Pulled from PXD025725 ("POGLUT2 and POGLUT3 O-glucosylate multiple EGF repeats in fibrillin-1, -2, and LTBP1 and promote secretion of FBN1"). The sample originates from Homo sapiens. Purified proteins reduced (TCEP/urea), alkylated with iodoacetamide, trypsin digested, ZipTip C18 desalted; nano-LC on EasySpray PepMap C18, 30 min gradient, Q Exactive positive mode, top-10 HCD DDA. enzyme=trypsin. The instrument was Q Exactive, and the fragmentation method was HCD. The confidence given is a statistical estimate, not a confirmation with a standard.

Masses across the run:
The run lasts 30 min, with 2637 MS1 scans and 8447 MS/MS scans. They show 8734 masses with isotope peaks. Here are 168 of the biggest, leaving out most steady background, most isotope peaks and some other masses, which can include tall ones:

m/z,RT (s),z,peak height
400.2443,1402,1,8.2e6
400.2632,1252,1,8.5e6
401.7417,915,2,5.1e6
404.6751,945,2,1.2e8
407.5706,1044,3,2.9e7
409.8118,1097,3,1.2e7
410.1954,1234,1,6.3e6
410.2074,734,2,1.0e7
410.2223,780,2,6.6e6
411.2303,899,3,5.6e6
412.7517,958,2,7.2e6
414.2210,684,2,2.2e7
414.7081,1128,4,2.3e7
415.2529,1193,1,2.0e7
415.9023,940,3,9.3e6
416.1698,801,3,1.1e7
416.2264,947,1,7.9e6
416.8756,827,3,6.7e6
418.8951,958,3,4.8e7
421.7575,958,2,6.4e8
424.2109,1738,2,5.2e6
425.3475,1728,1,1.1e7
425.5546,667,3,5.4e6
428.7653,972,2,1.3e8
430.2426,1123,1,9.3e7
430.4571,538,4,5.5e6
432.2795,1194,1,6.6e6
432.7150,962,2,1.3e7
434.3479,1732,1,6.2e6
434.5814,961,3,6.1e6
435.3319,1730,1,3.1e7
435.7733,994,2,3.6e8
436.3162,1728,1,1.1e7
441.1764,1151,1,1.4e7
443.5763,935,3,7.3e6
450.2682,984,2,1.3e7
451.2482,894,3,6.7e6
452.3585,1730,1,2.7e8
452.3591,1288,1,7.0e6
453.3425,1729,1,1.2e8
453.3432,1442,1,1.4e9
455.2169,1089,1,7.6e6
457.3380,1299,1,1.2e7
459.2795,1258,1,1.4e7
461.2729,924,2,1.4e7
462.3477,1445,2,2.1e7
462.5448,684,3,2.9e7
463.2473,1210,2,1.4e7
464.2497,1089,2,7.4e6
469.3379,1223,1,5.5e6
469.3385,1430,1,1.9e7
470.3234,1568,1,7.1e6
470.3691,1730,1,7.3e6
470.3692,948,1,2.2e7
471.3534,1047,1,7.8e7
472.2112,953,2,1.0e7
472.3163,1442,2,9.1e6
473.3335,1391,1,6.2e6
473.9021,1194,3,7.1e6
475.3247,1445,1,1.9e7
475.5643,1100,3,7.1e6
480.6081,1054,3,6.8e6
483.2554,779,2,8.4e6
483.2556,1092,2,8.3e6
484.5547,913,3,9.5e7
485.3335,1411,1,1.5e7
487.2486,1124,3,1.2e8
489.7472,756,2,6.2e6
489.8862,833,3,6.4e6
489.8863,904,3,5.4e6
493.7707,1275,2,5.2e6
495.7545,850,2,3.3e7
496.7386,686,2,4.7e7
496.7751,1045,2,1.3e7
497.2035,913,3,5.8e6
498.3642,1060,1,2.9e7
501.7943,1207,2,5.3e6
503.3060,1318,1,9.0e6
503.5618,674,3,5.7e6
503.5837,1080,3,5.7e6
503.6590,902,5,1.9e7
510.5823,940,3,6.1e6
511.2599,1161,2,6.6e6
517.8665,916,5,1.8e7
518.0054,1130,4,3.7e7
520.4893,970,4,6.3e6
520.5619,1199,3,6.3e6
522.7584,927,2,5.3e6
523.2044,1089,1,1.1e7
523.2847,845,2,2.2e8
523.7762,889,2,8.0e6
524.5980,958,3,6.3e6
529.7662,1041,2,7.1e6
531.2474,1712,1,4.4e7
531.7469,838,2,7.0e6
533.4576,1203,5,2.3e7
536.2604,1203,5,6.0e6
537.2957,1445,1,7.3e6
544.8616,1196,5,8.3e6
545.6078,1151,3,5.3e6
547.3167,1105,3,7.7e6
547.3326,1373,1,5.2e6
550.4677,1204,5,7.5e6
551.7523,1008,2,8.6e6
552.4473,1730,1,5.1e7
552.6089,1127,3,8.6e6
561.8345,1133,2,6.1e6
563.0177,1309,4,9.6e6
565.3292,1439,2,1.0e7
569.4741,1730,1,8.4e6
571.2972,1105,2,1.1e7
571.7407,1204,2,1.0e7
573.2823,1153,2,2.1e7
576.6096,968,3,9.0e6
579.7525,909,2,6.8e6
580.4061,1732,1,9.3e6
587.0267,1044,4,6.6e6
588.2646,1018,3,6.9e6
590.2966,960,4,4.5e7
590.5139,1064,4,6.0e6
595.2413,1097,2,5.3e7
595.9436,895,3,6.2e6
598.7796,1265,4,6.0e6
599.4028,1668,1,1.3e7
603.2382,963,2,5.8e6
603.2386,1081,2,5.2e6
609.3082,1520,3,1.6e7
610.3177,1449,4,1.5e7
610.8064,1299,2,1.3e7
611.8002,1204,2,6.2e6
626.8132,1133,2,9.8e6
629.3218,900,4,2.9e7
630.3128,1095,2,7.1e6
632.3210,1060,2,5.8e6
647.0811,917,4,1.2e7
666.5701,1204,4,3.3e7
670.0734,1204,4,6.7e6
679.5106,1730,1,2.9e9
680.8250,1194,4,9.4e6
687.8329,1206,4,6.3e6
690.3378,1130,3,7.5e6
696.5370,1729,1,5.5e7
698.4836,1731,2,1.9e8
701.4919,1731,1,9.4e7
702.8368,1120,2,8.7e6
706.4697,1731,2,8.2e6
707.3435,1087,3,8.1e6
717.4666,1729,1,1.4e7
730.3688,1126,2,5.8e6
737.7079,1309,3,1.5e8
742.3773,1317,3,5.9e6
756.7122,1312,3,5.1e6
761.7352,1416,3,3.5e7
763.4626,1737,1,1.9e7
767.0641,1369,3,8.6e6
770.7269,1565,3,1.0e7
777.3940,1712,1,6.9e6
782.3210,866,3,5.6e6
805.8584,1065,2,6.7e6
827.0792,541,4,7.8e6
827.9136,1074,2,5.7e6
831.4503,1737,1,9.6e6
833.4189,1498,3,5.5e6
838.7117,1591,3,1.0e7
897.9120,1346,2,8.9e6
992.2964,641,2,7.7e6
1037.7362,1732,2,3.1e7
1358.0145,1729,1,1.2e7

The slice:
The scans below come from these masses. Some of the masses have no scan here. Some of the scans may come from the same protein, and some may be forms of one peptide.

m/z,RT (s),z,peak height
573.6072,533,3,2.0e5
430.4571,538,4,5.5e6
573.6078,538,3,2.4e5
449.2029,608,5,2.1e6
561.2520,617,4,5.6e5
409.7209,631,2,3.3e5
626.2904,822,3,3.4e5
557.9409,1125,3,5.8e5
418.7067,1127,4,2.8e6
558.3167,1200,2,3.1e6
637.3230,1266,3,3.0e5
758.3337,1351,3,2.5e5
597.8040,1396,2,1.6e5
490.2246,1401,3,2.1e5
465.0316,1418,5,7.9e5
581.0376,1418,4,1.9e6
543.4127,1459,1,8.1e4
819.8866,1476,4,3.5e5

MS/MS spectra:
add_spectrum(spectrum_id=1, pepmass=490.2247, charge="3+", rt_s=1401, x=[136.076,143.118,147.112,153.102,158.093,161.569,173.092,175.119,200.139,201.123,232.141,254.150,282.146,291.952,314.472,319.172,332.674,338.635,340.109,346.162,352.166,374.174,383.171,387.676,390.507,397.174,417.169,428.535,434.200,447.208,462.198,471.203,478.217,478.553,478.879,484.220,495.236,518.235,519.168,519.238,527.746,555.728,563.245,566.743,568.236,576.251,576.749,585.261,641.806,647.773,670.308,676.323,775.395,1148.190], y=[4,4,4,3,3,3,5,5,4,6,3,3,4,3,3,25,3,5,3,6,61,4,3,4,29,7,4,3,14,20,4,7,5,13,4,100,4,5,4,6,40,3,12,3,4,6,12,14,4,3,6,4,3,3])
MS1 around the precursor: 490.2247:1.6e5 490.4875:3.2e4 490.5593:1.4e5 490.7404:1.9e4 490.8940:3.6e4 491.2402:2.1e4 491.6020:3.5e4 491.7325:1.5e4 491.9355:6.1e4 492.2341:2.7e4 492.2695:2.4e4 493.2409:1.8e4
Match: none found

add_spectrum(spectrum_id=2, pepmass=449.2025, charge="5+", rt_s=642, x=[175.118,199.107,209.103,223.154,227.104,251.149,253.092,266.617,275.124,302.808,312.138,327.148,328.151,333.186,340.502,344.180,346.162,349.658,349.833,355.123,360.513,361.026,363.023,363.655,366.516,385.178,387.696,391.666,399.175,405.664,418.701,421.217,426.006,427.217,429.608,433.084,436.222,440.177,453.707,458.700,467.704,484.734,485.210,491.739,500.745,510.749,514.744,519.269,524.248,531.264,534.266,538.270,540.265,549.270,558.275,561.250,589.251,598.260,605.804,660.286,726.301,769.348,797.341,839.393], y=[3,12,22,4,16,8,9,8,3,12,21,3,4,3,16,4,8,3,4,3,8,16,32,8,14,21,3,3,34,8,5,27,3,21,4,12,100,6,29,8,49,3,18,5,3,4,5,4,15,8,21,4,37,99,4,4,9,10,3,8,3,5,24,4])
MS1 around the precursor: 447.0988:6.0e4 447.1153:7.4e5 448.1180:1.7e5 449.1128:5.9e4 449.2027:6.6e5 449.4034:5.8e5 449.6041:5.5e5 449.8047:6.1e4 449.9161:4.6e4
Match: AHHGEAGHHLPEPSS(ph)RETGR - 0.65; AHHGEAGHHLPEPS(ph)SRETGR - 0.25; AHHGEAGHHLPEPSSRET(ph)GR - 0.05
The doubt is over which residue is modified.
Interpreted peaks, taking the likeliest candidate: y1 (175.118) | internal PE-CO (199.107) | b2 (209.103) | internal HL-CO (223.154) | internal PE (227.104) | internal HL (251.149) | b5++ (266.617) | internal HH (275.124) | b9+++ (312.138) | b3-H2O (328.151) | y3 (333.186) | y6-H3PO4++ (344.180) | b3 (346.162) | b10+++ (349.833) | b4-H2O (385.178) | y7-H3PO4++ (387.696) | b8++ (399.175) | p-H3PO4^5 (429.608) | y8-H3PO4++ (436.222) | b9-H2O++ (458.700) | b9++ (467.704) | y8++ (485.210) | y9-H3PO4++ (500.745) | b10++ (524.248) | y10-H3PO4++ (549.270) | p++++ (561.250) | y10-H2O++ (589.251) | y10++ (598.260) | y11-H3PO4++ (605.804) | b7 (660.286) | a8 (769.348) | b8 (797.341)

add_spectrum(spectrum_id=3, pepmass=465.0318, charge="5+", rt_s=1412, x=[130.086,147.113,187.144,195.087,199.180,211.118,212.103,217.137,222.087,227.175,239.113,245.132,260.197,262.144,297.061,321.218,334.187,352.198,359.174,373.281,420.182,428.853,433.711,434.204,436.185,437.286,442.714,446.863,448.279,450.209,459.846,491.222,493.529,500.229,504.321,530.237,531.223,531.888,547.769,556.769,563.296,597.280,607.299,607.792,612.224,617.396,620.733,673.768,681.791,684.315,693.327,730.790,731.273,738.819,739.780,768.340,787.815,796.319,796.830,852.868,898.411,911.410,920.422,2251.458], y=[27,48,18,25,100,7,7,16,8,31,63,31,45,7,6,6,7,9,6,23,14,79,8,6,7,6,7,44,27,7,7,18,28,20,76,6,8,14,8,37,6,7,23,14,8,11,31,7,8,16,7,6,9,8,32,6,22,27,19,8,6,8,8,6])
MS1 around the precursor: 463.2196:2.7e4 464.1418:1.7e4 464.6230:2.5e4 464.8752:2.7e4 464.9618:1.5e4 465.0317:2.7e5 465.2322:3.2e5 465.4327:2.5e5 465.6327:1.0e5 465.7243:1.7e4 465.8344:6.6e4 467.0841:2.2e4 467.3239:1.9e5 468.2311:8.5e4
Match: IITHPNFNGNTLDNDIMLIK, carrying a potassium ion in place of a proton (+37.956 Da) at an undetermined site - 0.90
Interpreted peaks: y1-NH3 (130.086) | y1 (147.113) | y3++ (187.144) | a2 (199.180) | internal TH-CO (211.118) | internal PN (212.103) | internal IM-CO (217.137) | b2 (227.175) | internal TH (239.113) | internal IM (245.132) | y2 (260.197) | internal ITH-H2O (334.187) | internal ITH (352.198) | y3 (373.281) | y7-H2O++ (433.711) | y7-NH3++ (434.204) | y7++ (442.714) | internal THPN (450.209) | y8-H2O++ (491.222) | y8++ (500.229) | y4 (504.321) | internal PNFNG (530.237) | y9-H2O++ (547.769) | y9++ (556.769) | y10++ (607.299) | y5 (617.396) | y12-NH3++ (684.315) | b15++ (852.868) | y16-NH3++ (920.422)

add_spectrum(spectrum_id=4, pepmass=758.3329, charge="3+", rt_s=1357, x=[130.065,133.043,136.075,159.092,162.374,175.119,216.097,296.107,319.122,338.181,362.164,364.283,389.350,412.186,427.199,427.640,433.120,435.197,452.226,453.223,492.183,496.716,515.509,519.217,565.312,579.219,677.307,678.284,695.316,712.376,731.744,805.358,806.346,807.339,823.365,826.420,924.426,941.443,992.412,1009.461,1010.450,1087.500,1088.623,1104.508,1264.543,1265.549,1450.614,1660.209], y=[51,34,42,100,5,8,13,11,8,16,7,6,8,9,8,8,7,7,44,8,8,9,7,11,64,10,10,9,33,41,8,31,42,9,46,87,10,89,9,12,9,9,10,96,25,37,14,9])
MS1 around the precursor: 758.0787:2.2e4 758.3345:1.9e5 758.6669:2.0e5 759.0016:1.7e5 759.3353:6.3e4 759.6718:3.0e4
Match: QNHESVQWC(cam)YDNFINYR - 0.99
Interpreted peaks: C(cam) immonium (133.043) | Y immonium (136.075) | W immonium (159.092) | y1 (175.119) | y2 (338.181) | b3-H2O (362.164) | b7++ (412.186) | y3-NH3 (435.197) | y3 (452.226) | b4-NH3 (492.183) | b8-NH3++ (496.716) | y4 (565.312) | b5-NH3 (579.219) | b6-H2O (677.307) | b6-NH3 (678.284) | b6 (695.316) | y5 (712.376) | b7-H2O (805.358) | b7-NH3 (806.346) | b7 (823.365) | y6 (826.420) | y7-NH3 (924.426) | y7 (941.443) | b8-NH3 (992.412) | b8 (1009.461) | y8-NH3 (1087.500) | y8 (1104.508) | y9 (1264.543) | y9 iso1 (1265.549) | y10 (1450.614)

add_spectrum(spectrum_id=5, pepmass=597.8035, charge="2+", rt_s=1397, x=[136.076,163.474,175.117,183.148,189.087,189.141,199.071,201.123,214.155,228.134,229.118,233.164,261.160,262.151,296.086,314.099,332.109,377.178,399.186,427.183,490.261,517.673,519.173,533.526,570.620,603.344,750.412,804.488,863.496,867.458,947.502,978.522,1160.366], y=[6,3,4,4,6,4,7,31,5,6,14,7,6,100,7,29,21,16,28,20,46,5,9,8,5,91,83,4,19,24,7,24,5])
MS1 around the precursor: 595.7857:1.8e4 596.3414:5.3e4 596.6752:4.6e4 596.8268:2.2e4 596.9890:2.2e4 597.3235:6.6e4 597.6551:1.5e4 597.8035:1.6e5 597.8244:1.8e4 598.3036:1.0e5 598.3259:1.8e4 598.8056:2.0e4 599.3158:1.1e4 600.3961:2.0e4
Match: ESDLFLLDSR - 0.99
Interpreted peaks: y1 (175.117) | a2 (189.087) | b2-H2O (199.071) | internal DL-CO (201.123) | internal DL (229.118) | internal LF-CO (233.164) | internal LF (261.160) | y2 (262.151) | b3-H2O (314.099) | b3 (332.109) | y3 (377.178) | b4-H2O (427.183) | y4 (490.261) | y5 (603.344) | y6 (750.412) | y7 (863.496) | y8 (978.522)

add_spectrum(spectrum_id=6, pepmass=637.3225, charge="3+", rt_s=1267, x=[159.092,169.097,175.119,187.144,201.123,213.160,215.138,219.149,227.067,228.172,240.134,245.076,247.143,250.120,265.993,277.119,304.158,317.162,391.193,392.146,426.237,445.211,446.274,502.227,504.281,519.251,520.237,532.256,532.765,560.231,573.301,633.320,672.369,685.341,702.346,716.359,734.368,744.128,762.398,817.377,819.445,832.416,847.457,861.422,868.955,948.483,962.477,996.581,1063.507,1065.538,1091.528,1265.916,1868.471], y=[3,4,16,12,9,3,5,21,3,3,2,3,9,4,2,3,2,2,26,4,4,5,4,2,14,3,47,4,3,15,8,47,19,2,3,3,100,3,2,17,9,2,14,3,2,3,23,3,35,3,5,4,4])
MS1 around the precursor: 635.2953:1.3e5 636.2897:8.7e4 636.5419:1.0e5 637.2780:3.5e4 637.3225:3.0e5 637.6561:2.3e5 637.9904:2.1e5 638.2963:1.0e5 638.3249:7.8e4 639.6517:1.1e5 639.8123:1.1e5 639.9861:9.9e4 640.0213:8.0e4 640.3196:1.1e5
Match: FVKEPAFEDITLESER - 0.99
Interpreted peaks: internal PA (169.097) | y1 (175.119) | internal IT-CO (187.144) | internal IT (215.138) | a2 (219.149) | internal ED-H2O (227.067) | internal VK (228.172) | internal ED (245.076) | b2 (247.143) | internal FE (277.119) | y2 (304.158) | y5++ (317.162) | y3 (391.193) | internal FED (392.146) | internal KEPA (426.237) | internal EPAF (445.211) | y4-H2O (502.227) | b4 (504.281) | y4 (520.237) | b9++ (532.256) | internal PAFED (560.231) | y5 (633.320) | b6 (672.369) | y6-H2O (716.359) | y6 (734.368) | b7 (819.445) | y14++ (832.416) | y7 (847.457) | b8 (948.483) | y8 (962.477) | b9 (1063.507) | y9 (1091.528)

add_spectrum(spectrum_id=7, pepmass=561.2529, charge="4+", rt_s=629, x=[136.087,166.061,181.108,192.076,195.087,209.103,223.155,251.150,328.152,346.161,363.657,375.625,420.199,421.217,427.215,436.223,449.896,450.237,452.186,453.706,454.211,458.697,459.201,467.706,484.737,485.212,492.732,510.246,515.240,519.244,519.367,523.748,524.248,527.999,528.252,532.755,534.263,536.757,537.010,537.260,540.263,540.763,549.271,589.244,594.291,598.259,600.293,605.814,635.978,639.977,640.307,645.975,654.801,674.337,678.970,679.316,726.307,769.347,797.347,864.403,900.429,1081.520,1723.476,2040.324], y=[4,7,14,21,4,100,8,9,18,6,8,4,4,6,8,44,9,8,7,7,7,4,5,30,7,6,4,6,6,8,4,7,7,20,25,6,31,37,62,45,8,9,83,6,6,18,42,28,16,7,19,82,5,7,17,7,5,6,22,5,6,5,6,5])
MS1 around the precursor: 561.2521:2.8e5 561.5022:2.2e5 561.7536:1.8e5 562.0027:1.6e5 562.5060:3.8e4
Match: AHHGEAGHHLPEPS(ph)SRETGR - 0.40; AHHGEAGHHLPEPSS(ph)RETGR - 0.30; AHHGEAGHHLPEPSSRET(ph)GR - 0.15
The doubt is over which residue is modified.
Interpreted peaks, taking the likeliest candidate: a2 (181.108) | internal HG (195.087) | b2 (209.103) | internal HL-CO (223.155) | internal HL (251.150) | b3-H2O (328.152) | b3 (346.161) | y8-H3PO4++ (436.223) | b9-H2O++ (458.697) | b9-H2O++ iso1 (459.201) | b9++ (467.706) | y8++ (485.212) | b10-H2O++ (515.240) | b10++ (524.248) | p-H3PO4++++ (536.757) | p-H3PO4++++ iso1 (537.010) | p-H3PO4++++ iso2 (537.260) | y10-H3PO4++ (549.271) | y10++ (598.259) | y11-H3PO4++ (605.814) | y11++ (654.801) | y12-H3PO4++ (674.337) | a8 (769.347) | b8 (797.347)

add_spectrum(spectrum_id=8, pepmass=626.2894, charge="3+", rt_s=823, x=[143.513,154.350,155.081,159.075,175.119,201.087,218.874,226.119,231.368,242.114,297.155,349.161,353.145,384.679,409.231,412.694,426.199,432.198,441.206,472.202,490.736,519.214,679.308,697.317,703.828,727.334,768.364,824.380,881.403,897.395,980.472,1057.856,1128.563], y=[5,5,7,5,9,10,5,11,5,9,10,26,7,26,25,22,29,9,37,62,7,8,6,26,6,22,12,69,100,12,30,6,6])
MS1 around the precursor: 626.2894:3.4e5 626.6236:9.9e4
Match: (cam)-PSETPQAEVGPTGC(cam)PHR - 0.90
Interpreted peaks: b1 (155.081) | internal TG (159.075) | y1 (175.119) | internal AE (201.087) | internal PQ (226.119) | b2 (242.114) | internal PQA (297.155) | b3-H2O (353.145) | y3 (409.231) | y7++ (412.694) | internal PQAE (426.199) | y8-H2O++ (432.198) | y8++ (441.206) | b4 (472.202) | y9++ (490.736) | b6-H2O (679.308) | b6 (697.317) | y6 (727.334) | y7 (824.380) | y8 (881.403) | b8 (897.395) | y9 (980.472)

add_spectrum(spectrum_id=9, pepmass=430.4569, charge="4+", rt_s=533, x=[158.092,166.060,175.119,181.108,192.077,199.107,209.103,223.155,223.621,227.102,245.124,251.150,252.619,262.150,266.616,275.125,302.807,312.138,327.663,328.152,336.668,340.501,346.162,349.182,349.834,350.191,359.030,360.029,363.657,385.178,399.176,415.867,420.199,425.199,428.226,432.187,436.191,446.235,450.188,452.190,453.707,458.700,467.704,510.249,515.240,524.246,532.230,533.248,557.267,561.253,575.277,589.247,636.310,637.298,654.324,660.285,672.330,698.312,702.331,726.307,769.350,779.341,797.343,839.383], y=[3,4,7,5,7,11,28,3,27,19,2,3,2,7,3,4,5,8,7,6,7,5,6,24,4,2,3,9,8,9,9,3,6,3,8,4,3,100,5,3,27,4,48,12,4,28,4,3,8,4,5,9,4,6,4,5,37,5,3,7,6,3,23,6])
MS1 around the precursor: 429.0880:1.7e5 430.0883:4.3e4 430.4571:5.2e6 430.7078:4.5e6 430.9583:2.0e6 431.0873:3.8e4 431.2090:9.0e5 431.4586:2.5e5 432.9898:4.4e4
Match: AHHGEAGHHLPEPSSR - 0.99
Interpreted peaks: y1-NH3 (158.092) | y1 (175.119) | a2 (181.108) | internal PE-CO (199.107) | b2 (209.103) | internal HL-CO (223.155) | y4++ (223.621) | internal PE (227.102) | y2-NH3 (245.124) | internal HL (251.150) | y2 (262.150) | b5++ (266.616) | internal HH (275.125) | b9+++ (312.138) | y6-H2O++ (327.663) | b3-H2O (328.152) | y6++ (336.668) | b3 (346.162) | y3 (349.182) | b10+++ (349.834) | b8++ (399.176) | b12+++ (425.199) | y4-H2O (428.226) | y4 (446.235) | b9-H2O++ (458.700) | b9++ (467.704) | b10-H2O++ (515.240) | b10++ (524.246) | b5 (532.230) | y5-H2O (557.267) | y5 (575.277) | b12++ (637.298) | y6-H2O (654.324) | b7 (660.285) | y6 (672.330) | a8 (769.350) | b8 (797.343)

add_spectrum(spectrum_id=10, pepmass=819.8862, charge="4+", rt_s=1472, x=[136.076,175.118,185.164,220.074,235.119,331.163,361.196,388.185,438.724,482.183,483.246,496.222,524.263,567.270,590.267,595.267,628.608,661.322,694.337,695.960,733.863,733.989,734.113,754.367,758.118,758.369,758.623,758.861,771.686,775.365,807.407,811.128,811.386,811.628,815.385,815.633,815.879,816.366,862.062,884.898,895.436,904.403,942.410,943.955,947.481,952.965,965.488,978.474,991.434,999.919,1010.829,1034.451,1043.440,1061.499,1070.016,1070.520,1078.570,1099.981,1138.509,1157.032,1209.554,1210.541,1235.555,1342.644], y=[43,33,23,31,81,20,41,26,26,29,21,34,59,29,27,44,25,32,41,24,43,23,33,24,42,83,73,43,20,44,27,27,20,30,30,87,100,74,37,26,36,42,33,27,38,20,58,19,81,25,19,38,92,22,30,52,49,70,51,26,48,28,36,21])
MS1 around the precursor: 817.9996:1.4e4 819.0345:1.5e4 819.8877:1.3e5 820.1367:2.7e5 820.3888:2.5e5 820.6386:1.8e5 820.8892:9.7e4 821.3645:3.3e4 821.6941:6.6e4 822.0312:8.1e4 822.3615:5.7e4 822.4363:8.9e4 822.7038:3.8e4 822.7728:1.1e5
Match: (+26)-RPGTGAERGGLMVSEM(ox)ESHPPSQGPGDGERR - 0.15; (+26)-RPGTGAERGGLMVSEMESHPPSQGP(ox)GDGERR - 0.10; something else - 0.75
The doubt is over which residue is modified.
Interpreted peaks, taking the likeliest candidate: y1 (175.118) | b10++ (483.246) | b15-NH3++ (754.367) | p-H2O++++ (815.385) | p-NH3++++ (815.633) | p-NH3++++ iso1 (815.879) | y25+++ (904.403) | b10-H2O (947.481) | b10 (965.488) | y19++ (1034.451) | b20++ (1061.499) | b11 (1078.570) | y20++ (1099.981) | y11-NH3 (1138.509) | y12-NH3 (1235.555)

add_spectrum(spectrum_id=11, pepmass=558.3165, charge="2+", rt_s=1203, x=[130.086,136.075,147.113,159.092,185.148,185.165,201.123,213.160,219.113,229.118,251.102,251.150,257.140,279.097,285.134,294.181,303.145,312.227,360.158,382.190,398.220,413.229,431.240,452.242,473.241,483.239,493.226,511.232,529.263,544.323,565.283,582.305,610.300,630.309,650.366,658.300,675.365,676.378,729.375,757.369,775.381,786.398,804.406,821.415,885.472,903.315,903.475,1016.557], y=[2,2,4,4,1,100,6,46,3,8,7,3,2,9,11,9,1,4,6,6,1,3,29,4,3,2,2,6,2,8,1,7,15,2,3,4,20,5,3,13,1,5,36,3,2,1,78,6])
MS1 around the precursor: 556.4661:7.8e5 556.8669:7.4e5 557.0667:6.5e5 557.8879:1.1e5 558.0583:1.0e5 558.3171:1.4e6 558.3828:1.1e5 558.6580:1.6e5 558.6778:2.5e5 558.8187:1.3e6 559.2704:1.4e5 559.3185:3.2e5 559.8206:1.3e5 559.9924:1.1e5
Match: VIVEMIHFK - 0.99
Interpreted peaks: y1-NH3 (130.086) | y1 (147.113) | a2 (185.165) | internal VE-CO (201.123) | b2 (213.160) | internal VE (229.118) | internal IH (251.150) | internal HF-CO (257.140) | internal HF (285.134) | y2 (294.181) | b3 (312.227) | internal VEM (360.158) | internal MIH (382.190) | internal IHF (398.220) | y3-H2O (413.229) | y3 (431.240) | y7++ (452.242) | internal IVEM (473.241) | internal EMIH (511.232) | internal MIHF (529.263) | y4 (544.323) | y5 (675.365) | y6-H2O (786.398) | y6 (804.406) | y7-H2O (885.472) | y7 (903.475) | y8 (1016.557)

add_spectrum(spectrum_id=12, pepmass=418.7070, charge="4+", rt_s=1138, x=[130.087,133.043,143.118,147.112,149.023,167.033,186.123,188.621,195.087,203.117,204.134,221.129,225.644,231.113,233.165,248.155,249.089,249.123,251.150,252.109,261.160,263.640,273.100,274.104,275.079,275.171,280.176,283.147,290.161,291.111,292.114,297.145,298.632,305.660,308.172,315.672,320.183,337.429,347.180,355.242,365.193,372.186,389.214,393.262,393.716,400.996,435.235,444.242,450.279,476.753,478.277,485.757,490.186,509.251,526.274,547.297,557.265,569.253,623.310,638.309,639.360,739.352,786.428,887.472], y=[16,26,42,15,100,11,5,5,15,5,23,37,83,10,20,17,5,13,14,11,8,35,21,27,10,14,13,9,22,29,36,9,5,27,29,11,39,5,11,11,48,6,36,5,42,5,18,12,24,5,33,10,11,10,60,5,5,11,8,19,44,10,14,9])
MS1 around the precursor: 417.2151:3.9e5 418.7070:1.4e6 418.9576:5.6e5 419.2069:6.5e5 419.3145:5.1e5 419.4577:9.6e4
Match: GLHGIC(cam)M(ox)TFLHNAGK - 0.99
Interpreted peaks: y1-NH3 (130.087) | C(cam) immonium (133.043) | a2 (143.118) | y1 (147.112) | y2-H2O (186.123) | internal HG (195.087) | y2 (204.134) | internal TF-CO (221.129) | internal TF-H2O (231.113) | internal FL-CO (233.165) | internal M(ox)T (249.089) | internal TF (249.123) | internal LH (251.150) | internal HN (252.109) | internal FL (261.160) | y5++ (263.640) | y3 (275.171) | a3 (280.176) | b3-H2O (290.161) | b3 (308.172) | y6++ (320.183) | b4-H2O (347.180) | b4 (365.193) | y4-NH3 (372.186) | y4 (389.214) | y7++ (393.716) | y8-H2O++ (435.235) | y8++ (444.242) | a5 (450.279) | b5 (478.277) | y5-NH3 (509.251) | y5 (526.274) | b6 (638.309) | y6 (639.360) | y7 (786.428) | y8 (887.472)

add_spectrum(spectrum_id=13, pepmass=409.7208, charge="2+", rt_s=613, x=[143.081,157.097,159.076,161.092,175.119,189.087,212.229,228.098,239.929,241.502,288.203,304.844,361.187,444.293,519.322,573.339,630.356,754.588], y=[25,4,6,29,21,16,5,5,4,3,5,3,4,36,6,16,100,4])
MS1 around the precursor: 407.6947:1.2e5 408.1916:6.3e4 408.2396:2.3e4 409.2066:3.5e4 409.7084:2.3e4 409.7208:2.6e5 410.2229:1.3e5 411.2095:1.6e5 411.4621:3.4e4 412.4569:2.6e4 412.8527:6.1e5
Match: STGEGVIR - 0.99
Interpreted peaks: internal GV (157.097) | internal TG (159.076) | a2 (161.092) | y1 (175.119) | b2 (189.087) | b3-H2O (228.098) | y2 (288.203) | y4 (444.293) | y5 (573.339) | y6 (630.356)

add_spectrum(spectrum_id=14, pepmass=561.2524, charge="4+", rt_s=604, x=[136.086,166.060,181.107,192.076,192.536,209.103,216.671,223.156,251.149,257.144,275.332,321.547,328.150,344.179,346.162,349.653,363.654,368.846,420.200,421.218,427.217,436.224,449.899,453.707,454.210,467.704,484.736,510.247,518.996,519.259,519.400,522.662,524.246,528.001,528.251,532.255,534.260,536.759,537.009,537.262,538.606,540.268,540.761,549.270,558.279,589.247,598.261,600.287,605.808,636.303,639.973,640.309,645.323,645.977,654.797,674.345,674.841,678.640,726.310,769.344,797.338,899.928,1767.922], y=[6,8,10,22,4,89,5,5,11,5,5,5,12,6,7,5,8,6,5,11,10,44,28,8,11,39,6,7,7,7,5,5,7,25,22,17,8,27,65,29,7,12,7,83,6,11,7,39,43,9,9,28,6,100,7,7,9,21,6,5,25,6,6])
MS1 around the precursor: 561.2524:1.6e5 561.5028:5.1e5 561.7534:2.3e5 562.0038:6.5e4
Match: AHHGEAGHHLPEPSS(ph)RETGR - 0.35; AHHGEAGHHLPEPSSRET(ph)GR - 0.30; AHHGEAGHHLPEPS(ph)SRETGR - 0.20; something else - 0.15
The doubt is over which residue is modified.
Interpreted peaks, taking the likeliest candidate: a2 (181.107) | b2 (209.103) | internal HL-CO (223.156) | internal HL (251.149) | b3-H2O (328.150) | y6-H3PO4++ (344.179) | b3 (346.162) | y8-H3PO4++ (436.224) | b9++ (467.704) | b10++ (524.246) | y13+++ (528.251) | p-H3PO4++++ (536.759) | p-H3PO4++++ iso1 (537.009) | p-H3PO4++++ iso2 (537.262) | y10-H3PO4++ (549.270) | y10-H2O++ (589.247) | y10++ (598.261) | y11-H3PO4++ (605.808) | y11++ (654.797) | y12-H3PO4++ (674.345) | y12-H3PO4++ iso1 (674.841) | y18+++ (678.640) | a8 (769.344) | b8 (797.338) | y17-H3PO4++ (899.928)

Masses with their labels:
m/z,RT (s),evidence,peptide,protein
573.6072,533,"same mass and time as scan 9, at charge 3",AHHGEAGHHLPEPSSR,STC2
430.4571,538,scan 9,AHHGEAGHHLPEPSSR,STC2
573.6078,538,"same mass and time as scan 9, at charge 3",AHHGEAGHHLPEPSSR,STC2
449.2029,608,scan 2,AHHGEAGHHLPEPSS(ph)RETGR (site uncertain),STC2
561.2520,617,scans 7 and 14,AHHGEAGHHLPEPS(ph)SRETGR (site uncertain),STC2
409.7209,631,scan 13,STGEGVIR,CLSTN1
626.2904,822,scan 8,(cam)-PSETPQAEVGPTGC(cam)PHR,CBS
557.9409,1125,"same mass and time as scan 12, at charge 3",GLHGIC(cam)M(ox)TFLHNAGK,STC2
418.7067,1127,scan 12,GLHGIC(cam)M(ox)TFLHNAGK,STC2
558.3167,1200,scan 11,VIVEMIHFK,STC2
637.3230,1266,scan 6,FVKEPAFEDITLESER,PRPF40A
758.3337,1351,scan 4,QNHESVQWC(cam)YDNFINYR,DHX15
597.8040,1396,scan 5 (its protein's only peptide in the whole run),ESDLFLLDSR,BMP7 (rests on one peptide)
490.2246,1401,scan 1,unassigned,-
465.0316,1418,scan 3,"IITHPNFNGNTLDNDIMLIK, carrying a potassium ion in place of a proton (+37.956 Da) at an undetermined site","Trypsin (P00761) of Sus scrofa, a contaminant"
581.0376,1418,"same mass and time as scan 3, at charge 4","IITHPNFNGNTLDNDIMLIK, carrying a potassium ion in place of a proton (+37.956 Da) at an undetermined site","Trypsin (P00761) of Sus scrofa, a contaminant"
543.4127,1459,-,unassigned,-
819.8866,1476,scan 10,(+26)-RPGTGAERGGLMVSEM(ox)ESHPPSQGPGDGERR (only a guess),"PRPF40A, if the peptide is right"

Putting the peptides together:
- Scans 2, 7, 9, 11, 12 and 14: 4 peptides of Stanniocalcin-2 (STC2, O76061). These scans cover residues 80-94, 155-163 and 237-256 of its 302 residues.